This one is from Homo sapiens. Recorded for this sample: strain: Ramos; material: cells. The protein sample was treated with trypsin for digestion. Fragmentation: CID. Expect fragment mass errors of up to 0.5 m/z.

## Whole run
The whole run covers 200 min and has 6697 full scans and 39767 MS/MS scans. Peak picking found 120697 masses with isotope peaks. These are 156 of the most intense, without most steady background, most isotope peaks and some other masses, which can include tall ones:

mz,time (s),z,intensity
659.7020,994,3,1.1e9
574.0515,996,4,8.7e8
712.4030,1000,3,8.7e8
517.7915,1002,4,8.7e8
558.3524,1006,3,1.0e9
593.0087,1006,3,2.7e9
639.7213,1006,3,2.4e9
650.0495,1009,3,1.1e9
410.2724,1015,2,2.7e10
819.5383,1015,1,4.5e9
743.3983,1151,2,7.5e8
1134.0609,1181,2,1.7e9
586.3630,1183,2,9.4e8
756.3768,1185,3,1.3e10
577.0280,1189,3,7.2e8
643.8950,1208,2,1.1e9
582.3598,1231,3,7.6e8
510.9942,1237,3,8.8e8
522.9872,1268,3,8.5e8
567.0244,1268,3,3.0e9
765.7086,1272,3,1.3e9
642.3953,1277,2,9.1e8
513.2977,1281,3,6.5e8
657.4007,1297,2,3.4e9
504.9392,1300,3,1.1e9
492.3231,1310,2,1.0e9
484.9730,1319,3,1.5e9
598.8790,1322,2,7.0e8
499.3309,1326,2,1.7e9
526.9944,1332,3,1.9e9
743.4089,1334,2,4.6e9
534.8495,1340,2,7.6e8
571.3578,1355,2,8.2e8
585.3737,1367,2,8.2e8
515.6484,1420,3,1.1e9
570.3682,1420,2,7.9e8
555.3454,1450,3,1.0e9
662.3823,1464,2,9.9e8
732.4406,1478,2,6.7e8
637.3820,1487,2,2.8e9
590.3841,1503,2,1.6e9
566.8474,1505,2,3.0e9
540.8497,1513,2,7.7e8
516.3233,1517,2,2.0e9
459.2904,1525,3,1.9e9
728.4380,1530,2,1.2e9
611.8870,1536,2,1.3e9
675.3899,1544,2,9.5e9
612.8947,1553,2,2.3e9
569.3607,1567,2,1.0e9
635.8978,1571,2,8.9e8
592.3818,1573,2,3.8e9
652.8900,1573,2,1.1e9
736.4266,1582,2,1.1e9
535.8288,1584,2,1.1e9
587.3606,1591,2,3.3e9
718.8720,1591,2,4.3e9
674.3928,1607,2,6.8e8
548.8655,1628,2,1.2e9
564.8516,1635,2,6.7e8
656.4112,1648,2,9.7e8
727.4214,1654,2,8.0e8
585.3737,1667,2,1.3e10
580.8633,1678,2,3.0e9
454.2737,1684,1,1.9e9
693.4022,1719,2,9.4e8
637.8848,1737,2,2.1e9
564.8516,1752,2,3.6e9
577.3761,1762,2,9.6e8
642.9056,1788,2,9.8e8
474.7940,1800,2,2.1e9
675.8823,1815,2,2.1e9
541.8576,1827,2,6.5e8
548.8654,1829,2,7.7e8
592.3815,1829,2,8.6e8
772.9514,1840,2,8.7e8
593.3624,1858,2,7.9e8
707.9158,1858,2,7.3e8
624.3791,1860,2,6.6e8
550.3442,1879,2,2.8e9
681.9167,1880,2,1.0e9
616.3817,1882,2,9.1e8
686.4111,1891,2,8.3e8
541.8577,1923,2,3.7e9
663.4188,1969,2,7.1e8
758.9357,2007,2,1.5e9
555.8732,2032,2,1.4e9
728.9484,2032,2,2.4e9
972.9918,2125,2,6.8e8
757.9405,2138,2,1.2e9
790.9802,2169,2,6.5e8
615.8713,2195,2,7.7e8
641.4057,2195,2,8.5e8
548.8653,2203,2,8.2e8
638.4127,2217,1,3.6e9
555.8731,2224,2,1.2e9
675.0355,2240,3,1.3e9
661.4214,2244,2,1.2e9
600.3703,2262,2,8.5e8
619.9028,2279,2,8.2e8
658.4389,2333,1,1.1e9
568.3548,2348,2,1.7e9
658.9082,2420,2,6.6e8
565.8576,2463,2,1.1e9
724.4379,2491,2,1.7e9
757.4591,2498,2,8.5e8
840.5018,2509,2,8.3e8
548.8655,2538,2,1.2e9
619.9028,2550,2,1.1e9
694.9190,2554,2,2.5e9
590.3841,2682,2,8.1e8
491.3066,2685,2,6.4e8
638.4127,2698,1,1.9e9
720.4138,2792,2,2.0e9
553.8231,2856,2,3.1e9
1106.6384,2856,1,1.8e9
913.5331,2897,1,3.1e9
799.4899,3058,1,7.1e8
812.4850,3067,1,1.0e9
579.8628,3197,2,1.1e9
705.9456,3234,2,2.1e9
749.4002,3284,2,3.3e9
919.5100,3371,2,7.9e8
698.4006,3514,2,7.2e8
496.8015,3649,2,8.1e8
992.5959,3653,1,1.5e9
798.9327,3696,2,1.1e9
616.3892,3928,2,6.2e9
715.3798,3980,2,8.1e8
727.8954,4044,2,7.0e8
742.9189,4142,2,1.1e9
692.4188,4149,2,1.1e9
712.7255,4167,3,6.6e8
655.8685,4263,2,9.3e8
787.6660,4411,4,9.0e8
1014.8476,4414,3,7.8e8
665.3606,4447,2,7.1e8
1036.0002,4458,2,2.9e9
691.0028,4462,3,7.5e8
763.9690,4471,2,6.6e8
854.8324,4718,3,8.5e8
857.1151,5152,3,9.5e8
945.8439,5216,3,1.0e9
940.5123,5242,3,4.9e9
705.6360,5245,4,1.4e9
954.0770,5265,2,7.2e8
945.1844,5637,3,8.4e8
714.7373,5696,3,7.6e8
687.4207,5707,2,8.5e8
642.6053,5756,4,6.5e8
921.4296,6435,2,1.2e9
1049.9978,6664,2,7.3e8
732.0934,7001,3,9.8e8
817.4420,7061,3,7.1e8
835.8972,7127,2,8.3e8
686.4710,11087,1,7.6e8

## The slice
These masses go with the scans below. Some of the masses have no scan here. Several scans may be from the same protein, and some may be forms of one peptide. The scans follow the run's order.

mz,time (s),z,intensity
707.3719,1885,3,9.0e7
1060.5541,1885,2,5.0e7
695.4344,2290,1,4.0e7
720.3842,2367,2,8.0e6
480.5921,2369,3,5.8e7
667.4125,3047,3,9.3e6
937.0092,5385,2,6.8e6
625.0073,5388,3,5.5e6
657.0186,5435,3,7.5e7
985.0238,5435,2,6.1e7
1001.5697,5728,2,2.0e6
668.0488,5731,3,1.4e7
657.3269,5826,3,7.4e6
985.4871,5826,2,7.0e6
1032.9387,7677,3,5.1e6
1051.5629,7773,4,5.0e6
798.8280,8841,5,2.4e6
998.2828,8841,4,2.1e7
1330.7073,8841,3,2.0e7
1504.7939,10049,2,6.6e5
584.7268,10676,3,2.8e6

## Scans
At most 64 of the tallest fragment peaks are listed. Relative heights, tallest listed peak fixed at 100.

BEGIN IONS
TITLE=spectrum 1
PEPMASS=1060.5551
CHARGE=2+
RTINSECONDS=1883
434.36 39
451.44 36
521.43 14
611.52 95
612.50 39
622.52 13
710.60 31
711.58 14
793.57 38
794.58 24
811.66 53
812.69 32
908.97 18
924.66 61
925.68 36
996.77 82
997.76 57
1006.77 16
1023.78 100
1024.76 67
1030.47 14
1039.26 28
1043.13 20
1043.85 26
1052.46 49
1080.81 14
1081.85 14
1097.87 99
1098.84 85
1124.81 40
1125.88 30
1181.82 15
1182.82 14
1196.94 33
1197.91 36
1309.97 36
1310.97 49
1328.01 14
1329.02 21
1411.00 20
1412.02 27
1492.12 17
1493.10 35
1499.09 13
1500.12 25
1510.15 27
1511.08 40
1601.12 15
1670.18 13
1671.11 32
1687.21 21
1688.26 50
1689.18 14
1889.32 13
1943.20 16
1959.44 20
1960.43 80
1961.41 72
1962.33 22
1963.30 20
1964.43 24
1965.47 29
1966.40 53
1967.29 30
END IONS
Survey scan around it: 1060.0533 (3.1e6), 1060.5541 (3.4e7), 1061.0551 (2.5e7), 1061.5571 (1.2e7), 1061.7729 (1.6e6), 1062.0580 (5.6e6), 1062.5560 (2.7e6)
Candidate sequences:
1. (+304.21)-ESTGNMVTGQTVC(+57.02)K(+304.21)	confident
Source protein: Condensin complex subunit 1 (NCAPD2, Q15021)
Assignments: y1 = 451.44, y2 = 611.52, y3 = 710.60, y4 = 811.66, y6 = 996.77, y7 = 1097.87, y8 = 1196.94, y9 = 1328.01, y11 = 1499.09, y13 = 1687.21, b1 = 434.36, b2 = 521.43, b3 = 622.52, b5 = 793.57, b6 = 924.66, b7 = 1023.78, b8 = 1124.81, b9 = 1181.82, b10 = 1309.97, b11 = 1411.00, b12 = 1510.15, b13 = 1670.18, y7-NH3 = 1080.81, b7-NH3 = 1006.77, b12-H2O = 1492.12, y2+i = 612.50, y3+i = 711.58, b5+i = 794.58, y4+i = 812.69, b6+i = 925.68, y6+i = 997.76, b7+i = 1024.76, y7+i = 1098.84, b8+i = 1125.88, b9+i = 1182.82

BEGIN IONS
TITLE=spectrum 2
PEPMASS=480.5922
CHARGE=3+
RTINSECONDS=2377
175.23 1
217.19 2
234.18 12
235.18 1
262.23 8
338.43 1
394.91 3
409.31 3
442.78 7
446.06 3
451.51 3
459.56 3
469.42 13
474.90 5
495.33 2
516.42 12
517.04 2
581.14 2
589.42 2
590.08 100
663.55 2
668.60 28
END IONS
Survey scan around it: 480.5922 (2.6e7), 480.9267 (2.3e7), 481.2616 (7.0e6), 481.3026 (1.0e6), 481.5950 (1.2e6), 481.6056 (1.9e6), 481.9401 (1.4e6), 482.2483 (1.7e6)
Candidate sequences:
1. NFFNELSHK(+304.21)	confident
Source protein: Condensin complex subunit 1 (NCAPD2, Q15021)
Assignments: y1 = 451.51, y4^2 = 394.91, y5^2 = 459.56, y6^2 = 516.42, y7^2 = 590.08, y8^3 = 442.78, b3 = 409.31, a2 = 234.18, p-H2O^3 = 474.90

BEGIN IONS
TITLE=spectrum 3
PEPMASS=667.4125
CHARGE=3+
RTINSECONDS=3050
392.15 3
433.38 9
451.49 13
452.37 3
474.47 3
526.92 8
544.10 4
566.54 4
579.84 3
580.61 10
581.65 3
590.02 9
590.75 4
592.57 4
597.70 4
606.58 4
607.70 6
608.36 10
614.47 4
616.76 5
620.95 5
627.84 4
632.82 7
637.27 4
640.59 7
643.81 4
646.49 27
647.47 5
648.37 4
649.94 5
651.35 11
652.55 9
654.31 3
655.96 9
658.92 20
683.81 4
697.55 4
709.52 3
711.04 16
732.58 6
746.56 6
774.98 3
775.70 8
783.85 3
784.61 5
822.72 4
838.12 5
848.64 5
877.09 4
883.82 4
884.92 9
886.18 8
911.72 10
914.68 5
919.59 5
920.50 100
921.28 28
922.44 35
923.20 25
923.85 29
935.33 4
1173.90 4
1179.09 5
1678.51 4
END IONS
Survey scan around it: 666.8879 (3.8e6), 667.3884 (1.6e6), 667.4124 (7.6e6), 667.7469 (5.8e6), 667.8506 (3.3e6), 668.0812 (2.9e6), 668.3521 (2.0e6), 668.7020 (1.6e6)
Candidate sequences:
1. (+304.21)-QALEK(+304.21)LEEK(+304.21)	confident
Source protein: Condensin complex subunit 1 (NCAPD2, Q15021)
Assignments: y1 = 451.49, y2 = 580.61, y3 = 709.52, y4 = 822.72, y8^2 = 784.61, b1 = 433.38, b4 = 746.56, b5^2 = 590.02, b6^2 = 646.49, b7^2 = 711.04, y1+i = 452.37, y2+i = 581.65

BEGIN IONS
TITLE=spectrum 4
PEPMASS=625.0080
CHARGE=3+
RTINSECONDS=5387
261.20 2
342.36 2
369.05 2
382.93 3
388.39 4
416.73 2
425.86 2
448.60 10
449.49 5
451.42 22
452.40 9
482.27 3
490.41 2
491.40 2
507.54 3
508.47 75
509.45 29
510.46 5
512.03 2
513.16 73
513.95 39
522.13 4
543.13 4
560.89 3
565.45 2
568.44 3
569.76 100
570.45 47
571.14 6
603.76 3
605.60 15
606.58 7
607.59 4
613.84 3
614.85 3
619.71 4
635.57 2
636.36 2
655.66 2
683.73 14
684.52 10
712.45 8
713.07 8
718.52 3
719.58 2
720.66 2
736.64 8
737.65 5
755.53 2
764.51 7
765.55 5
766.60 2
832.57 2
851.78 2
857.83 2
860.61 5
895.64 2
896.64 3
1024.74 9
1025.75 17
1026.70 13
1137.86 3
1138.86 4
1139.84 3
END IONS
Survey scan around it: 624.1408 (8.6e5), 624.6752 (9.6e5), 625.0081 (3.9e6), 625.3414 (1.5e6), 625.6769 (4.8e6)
Candidate sequences:
1. (+304.21)-GIC(+57.02)EMELLDGK(+304.21)	confident
Source protein: Condensin complex subunit 1 (NCAPD2, Q15021)
Assignments: y1 = 451.42, y2 = 508.47, y4 = 736.64, b3 = 635.57, b4 = 764.51, b5 = 895.64, b5^2 = 448.60, b6 = 1024.74, b6^2 = 513.16, b7^2 = 569.76, b9^2 = 683.73, y2-H2O = 490.41, y4-H2O = 718.52, y5-NH3 = 832.57, y1+i = 452.40, y2+i = 509.45, y4+i = 737.65

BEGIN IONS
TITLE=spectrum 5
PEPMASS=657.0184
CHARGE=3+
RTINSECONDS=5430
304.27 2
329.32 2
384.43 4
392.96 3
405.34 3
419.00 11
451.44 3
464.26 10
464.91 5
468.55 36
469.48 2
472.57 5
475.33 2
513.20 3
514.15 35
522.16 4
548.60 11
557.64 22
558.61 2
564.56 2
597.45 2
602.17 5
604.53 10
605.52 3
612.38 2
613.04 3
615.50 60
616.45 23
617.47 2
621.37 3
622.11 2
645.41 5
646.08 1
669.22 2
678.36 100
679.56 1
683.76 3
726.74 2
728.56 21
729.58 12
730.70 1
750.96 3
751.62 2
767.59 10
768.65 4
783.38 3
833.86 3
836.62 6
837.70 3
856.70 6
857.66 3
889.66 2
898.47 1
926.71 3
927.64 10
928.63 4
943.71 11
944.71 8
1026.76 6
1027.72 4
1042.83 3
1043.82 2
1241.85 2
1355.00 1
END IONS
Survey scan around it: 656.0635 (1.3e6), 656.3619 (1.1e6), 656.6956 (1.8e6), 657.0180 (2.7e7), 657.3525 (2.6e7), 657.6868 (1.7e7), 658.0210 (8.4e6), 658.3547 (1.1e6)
Candidate sequences:
1. (+304.21)-DLAYC(+57.02)VSQLPLTER	confident
Source protein: Condensin complex subunit 1 (NCAPD2, Q15021)
Assignments: y2 = 304.27, y3 = 405.34, y5 = 615.50, y6 = 728.56, y7 = 856.70, y8 = 943.71, y8^2 = 472.57, y9 = 1042.83, y9^2 = 522.16, y10^2 = 602.17, y11^2 = 683.76, b3 = 604.53, b4 = 767.59, b5 = 927.64, b6 = 1026.76, b6^2 = 514.15, b7^2 = 557.64, b8 = 1241.85, b7-H2O^2 = 548.60, b3+i = 605.52, y5+i = 616.45, y6+i = 729.58, b4+i = 768.65, y7+i = 857.66, b5+i = 928.63, y8+i = 944.71, b6+i = 1027.72, y9+i = 1043.82

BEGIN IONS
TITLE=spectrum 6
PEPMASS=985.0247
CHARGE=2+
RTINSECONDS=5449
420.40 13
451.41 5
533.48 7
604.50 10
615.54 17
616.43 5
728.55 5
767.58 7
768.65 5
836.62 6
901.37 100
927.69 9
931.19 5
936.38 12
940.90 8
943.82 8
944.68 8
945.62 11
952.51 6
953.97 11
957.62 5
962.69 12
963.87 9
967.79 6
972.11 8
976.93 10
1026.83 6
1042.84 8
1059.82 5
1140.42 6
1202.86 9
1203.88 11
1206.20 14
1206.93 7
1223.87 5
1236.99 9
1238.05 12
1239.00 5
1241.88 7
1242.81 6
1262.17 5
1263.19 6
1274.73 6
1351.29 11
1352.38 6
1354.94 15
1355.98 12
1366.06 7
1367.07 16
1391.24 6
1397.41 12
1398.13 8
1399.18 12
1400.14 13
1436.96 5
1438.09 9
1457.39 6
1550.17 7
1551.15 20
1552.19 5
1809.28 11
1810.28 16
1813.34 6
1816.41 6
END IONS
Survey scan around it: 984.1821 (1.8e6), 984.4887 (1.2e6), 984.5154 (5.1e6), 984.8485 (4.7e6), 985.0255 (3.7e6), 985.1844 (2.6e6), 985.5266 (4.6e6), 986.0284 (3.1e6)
Same neutral mass as scan 5, in a different charge state and at about the same time. The peaks in common include that scan's b4, b5, b6, b8, y5, y6, y8 and y9.
Candidate sequences:
1. (+304.21)-DLAYC(+57.02)VSQLPLTER	confident
Source protein: Condensin complex subunit 1 (NCAPD2, Q15021)
Assignments: y5 = 615.54, y6 = 728.55, y8 = 943.82, y9 = 1042.84, y10 = 1202.86, y12 = 1436.96, b1 = 420.40, b2 = 533.48, b3 = 604.50, b4 = 767.58, b5 = 927.69, b6 = 1026.83, b8 = 1241.88, b9 = 1354.94, b8-H2O = 1223.87, y5+i = 616.43, b8+i = 1242.81, b9+i = 1355.98

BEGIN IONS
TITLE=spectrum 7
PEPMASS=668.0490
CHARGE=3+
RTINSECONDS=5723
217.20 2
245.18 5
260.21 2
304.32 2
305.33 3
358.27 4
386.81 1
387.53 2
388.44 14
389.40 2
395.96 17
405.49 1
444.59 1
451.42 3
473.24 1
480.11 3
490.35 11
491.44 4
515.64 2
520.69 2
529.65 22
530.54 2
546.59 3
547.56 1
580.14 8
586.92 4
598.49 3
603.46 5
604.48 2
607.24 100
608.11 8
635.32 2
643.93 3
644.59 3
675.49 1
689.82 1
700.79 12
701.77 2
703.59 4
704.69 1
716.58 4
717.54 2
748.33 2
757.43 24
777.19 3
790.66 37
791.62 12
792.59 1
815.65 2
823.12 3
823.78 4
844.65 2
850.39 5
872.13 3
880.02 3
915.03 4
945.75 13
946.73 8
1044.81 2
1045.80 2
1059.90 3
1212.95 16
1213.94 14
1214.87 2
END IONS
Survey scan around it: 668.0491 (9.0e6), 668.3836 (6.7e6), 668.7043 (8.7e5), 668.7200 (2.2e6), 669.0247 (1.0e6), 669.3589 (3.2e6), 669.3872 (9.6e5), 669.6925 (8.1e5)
Candidate sequences:
1. DELK(+304.21)PAVTQLLWER	confident
Source protein: Condensin complex subunit 1 (NCAPD2, Q15021)
Assignments: y2 = 304.32, y3 = 490.35, y4 = 603.46, y5 = 716.58, y6 = 844.65, y7 = 945.75, y8 = 1044.81, y10 = 1212.95, y10^2 = 607.24, y11^2 = 823.12, b2 = 245.18, b3 = 358.27, b4 = 790.66, b4^2 = 395.96, b6^2 = 480.11, b7^2 = 529.65, b8^2 = 580.14, b9^2 = 643.93, b10^2 = 700.79, b11^2 = 757.43, a2 = 217.20, y3+i = 491.44, y4+i = 604.48, y5+i = 717.54, b4+i = 791.62, y7+i = 946.73, y8+i = 1045.80, y10+i = 1213.94

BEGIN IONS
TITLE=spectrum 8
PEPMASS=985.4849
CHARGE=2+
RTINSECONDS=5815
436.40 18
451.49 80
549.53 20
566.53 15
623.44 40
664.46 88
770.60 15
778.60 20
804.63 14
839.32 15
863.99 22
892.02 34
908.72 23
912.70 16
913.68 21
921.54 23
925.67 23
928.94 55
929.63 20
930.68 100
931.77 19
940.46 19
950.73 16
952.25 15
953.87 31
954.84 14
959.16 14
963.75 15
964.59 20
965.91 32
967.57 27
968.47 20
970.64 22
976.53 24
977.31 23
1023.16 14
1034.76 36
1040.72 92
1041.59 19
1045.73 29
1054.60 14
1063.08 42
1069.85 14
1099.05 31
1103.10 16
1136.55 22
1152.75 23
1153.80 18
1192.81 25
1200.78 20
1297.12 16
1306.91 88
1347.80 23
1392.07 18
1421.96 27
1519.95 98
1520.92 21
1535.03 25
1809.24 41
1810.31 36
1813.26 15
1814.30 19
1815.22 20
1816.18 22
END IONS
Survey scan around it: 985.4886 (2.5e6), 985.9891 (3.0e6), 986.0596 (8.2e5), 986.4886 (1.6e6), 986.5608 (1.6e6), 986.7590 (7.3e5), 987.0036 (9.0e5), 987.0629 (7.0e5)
Candidate sequences:
1. (+304.21)-MLDNFDC(+57.02)FGDK(+304.21)	confident
Source protein: Condensin complex subunit 1 (NCAPD2, Q15021)
Assignments: y1 = 451.49, y2 = 566.53, y3 = 623.44, y4 = 770.60, y5 = 930.68, y6 = 1045.73, y7 = 1192.81, y8 = 1306.91, y9 = 1421.96, y10 = 1535.03, b1 = 436.40, b2 = 549.53, b3 = 664.46, b4 = 778.60, b5 = 925.67, b6 = 1040.72, b7 = 1200.78, b8 = 1347.80, b10 = 1519.95, y5-H2O = 912.70, y5-NH3 = 913.68, b5-NH3 = 908.72, p-H2O^2 = 976.53, y5+i = 931.77, b6+i = 1041.59, b10+i = 1520.92

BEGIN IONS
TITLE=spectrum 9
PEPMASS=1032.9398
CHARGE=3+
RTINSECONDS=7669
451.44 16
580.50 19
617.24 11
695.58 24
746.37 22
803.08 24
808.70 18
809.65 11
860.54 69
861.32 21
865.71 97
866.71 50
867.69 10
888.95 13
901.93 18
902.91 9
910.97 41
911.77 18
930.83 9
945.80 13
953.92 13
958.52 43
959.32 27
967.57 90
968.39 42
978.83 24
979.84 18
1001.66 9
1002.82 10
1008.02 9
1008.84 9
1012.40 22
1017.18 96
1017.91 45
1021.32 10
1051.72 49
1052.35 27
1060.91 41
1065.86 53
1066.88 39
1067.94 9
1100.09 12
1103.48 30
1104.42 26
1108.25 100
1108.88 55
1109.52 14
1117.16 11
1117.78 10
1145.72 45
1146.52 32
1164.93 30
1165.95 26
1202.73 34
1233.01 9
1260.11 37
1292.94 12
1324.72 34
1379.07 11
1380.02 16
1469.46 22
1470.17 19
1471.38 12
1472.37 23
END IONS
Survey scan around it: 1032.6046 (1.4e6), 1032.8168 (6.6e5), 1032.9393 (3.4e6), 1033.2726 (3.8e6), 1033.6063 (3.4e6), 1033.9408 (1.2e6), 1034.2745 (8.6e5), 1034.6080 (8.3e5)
Candidate sequences:
1. (+304.21)-GK(+304.21)PEIVGSNLDTLVSIGLDEK(+304.21)	confident
Source protein: Condensin complex subunit 1 (NCAPD2, Q15021)
Assignments: y1 = 451.44, y2 = 580.50, y3 = 695.58, y4 = 808.70, y5 = 865.71, y6 = 978.83, y7 = 1065.86, y8 = 1164.93, y10 = 1379.07, b6 = 1233.01, b6^2 = 617.24, b9^2 = 746.37, b12^2 = 910.97, b16^2 = 1117.16, b4-H2O = 1002.82, b12-H2O^2 = 901.93, b14-H2O^2 = 1008.02, y4+i = 809.65, y5+i = 866.71, y6+i = 979.84, y7+i = 1066.88, y8+i = 1165.95

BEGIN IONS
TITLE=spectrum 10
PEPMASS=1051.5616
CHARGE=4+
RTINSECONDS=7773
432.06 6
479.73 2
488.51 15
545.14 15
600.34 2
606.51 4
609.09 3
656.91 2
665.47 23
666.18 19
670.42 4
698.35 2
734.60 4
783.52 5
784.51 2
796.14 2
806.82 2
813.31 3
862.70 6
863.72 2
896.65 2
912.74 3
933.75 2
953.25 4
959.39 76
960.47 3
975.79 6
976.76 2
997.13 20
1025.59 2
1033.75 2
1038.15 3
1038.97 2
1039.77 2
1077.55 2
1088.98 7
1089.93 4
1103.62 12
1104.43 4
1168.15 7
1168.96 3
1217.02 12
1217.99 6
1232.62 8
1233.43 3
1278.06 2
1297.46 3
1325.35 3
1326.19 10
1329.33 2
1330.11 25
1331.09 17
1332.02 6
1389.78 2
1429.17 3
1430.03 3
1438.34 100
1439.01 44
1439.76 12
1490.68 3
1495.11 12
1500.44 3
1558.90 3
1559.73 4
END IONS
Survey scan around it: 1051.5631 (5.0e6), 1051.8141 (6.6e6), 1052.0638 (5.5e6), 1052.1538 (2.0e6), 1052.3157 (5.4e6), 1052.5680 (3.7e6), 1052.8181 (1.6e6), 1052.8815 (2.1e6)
Candidate sequences:
1. (+304.21)-STLQQLLQLPQGEEEIPEQIANTETTEDVK(+304.21)GR	fairly confident
Source protein: Condensin complex subunit 1 (NCAPD2, Q15021)
Assignments: y10 = 1439.76, y12^2 = 813.31, y21^2 = 1325.35, b3 = 606.51, b4 = 734.60, b5 = 862.70, b6 = 975.79, b6^2 = 488.51, b7 = 1088.98, b7^2 = 545.14, b8 = 1217.02, b9 = 1330.11, b9^2 = 665.47, b21^2 = 1326.19, b5+i = 863.72, b6+i = 976.76, b7+i = 1089.93, b8+i = 1217.99, b9+i = 1331.09

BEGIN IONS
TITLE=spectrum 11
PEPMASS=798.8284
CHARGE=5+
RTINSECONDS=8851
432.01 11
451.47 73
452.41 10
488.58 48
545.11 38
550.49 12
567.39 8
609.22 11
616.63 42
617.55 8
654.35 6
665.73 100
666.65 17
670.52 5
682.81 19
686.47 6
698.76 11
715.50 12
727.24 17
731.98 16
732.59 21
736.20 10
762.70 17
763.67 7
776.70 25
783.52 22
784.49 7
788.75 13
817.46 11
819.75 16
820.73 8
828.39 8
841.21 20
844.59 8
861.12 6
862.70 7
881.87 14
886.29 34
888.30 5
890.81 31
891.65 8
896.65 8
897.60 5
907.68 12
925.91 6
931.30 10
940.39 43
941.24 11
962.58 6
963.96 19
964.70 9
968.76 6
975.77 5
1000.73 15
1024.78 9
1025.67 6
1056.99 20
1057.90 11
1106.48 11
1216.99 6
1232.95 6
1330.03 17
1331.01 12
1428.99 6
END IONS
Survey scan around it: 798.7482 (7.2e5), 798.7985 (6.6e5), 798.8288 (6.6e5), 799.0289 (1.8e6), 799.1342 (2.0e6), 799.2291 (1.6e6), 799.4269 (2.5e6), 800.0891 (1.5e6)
Relative to scan 10, this peptide measures about 213.11 Da lighter. The peaks in common include that scan's b5, b6, b6^2, b7^2, b8 and b9.
Candidate sequences:
1. (+304.21)-STLQQLLQLPQGEEEIPEQIANTETTEDVK(+304.21)	fairly confident
Source protein: Condensin complex subunit 1 (NCAPD2, Q15021)
Assignments: y1 = 451.47, y2 = 550.49, y3 = 665.73, y14^2 = 940.39, b5 = 862.70, b6 = 975.77, b6^2 = 488.58, b7^2 = 545.11, b8 = 1216.99, b8^2 = 609.22, b9 = 1330.03, b16^2 = 1056.99, b5-H2O = 844.59, y1+i = 452.41, y3+i = 666.65, b9+i = 1331.01

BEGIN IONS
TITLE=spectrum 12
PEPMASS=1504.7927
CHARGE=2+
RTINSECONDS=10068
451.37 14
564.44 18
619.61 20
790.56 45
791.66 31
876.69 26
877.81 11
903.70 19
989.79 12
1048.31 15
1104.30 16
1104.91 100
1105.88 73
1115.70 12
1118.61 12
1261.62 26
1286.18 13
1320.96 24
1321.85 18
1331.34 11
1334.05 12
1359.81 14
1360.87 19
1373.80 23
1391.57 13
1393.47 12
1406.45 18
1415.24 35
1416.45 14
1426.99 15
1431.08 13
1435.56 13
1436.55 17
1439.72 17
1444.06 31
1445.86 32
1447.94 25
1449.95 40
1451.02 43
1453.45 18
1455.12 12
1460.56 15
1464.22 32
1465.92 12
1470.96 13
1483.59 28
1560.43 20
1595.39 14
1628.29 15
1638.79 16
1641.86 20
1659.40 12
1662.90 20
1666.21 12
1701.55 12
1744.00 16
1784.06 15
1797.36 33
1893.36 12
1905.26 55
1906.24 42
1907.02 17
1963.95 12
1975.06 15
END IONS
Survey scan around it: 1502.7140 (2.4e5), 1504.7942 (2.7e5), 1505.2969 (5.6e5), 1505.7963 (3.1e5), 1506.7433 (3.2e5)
Candidate sequences:
1. (+304.21)-TAAASAVLDPEEEWEAMLPELK(+304.21)	fairly confident
Source protein: Condensin complex subunit 1 (NCAPD2, Q15021)
Assignments: y1 = 451.37, y2 = 564.44, y4 = 790.56, y5 = 903.70, y13 = 1905.26, b4 = 619.61, b7 = 876.69, b8 = 989.79, b9 = 1104.91, b16 = 1975.06, b7+i = 877.81, y13+i = 1906.24

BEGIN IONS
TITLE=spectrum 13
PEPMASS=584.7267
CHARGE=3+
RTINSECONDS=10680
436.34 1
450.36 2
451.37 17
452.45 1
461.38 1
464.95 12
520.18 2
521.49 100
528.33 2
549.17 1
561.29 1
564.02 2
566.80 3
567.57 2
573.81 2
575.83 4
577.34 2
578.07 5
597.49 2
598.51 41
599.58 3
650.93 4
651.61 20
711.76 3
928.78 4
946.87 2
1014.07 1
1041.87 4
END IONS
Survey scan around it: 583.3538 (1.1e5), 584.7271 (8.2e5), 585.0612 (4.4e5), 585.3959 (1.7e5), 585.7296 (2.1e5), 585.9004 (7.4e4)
Candidate sequences:
1. (+304.21)-LLNILGLIFK(+304.21)	fairly confident
Source protein: Condensin complex subunit 1 (NCAPD2, Q15021)
Assignments: y1 = 451.37, y2 = 598.51, y3 = 711.76, b6 = 928.78, b6^2 = 464.95, b7 = 1041.87, b7^2 = 521.49, b8^2 = 578.07, b9^2 = 651.61, y1+i = 452.45, y2+i = 599.58

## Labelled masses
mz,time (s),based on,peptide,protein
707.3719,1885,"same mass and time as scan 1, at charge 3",(+304.21)-ESTGNMVTGQTVC(+57.02)K(+304.21),NCAPD2
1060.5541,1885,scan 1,(+304.21)-ESTGNMVTGQTVC(+57.02)K(+304.21),NCAPD2
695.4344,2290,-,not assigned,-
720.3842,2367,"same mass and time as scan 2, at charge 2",NFFNELSHK(+304.21),NCAPD2
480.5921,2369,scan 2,NFFNELSHK(+304.21),NCAPD2
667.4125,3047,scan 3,(+304.21)-QALEK(+304.21)LEEK(+304.21),NCAPD2
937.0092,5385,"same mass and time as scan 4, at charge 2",(+304.21)-GIC(+57.02)EMELLDGK(+304.21),NCAPD2
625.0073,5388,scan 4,(+304.21)-GIC(+57.02)EMELLDGK(+304.21),NCAPD2
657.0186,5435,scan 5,(+304.21)-DLAYC(+57.02)VSQLPLTER,NCAPD2
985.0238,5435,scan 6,(+304.21)-DLAYC(+57.02)VSQLPLTER,NCAPD2
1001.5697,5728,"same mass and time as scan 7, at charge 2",DELK(+304.21)PAVTQLLWER,NCAPD2
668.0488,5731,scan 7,DELK(+304.21)PAVTQLLWER,NCAPD2
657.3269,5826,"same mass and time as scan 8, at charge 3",(+304.21)-MLDNFDC(+57.02)FGDK(+304.21),NCAPD2
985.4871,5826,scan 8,(+304.21)-MLDNFDC(+57.02)FGDK(+304.21),NCAPD2
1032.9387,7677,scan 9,(+304.21)-GK(+304.21)PEIVGSNLDTLVSIGLDEK(+304.21),NCAPD2
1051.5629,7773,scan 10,(+304.21)-STLQQLLQLPQGEEEIPEQIANTETTEDVK(+304.21)GR,NCAPD2
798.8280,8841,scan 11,(+304.21)-STLQQLLQLPQGEEEIPEQIANTETTEDVK(+304.21),NCAPD2
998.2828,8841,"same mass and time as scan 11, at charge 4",(+304.21)-STLQQLLQLPQGEEEIPEQIANTETTEDVK(+304.21),NCAPD2
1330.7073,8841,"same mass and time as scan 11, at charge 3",(+304.21)-STLQQLLQLPQGEEEIPEQIANTETTEDVK(+304.21),NCAPD2
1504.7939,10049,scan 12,(+304.21)-TAAASAVLDPEEEWEAMLPELK(+304.21),NCAPD2
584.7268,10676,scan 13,(+304.21)-LLNILGLIFK(+304.21),NCAPD2

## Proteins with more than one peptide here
- Scans 1, 2, 3, 4, 5, 6, 7, 8, 9, 10, 11, 12 and 13: 12 peptides of Condensin complex subunit 1 (NCAPD2, Q15021). These scans cover residues 466-519, 562-571, 584-597, 746-759, 784-804, 896-904, 998-1008, 1151-1159, 1225-1238 and 1243-1253 of its 1401 residues.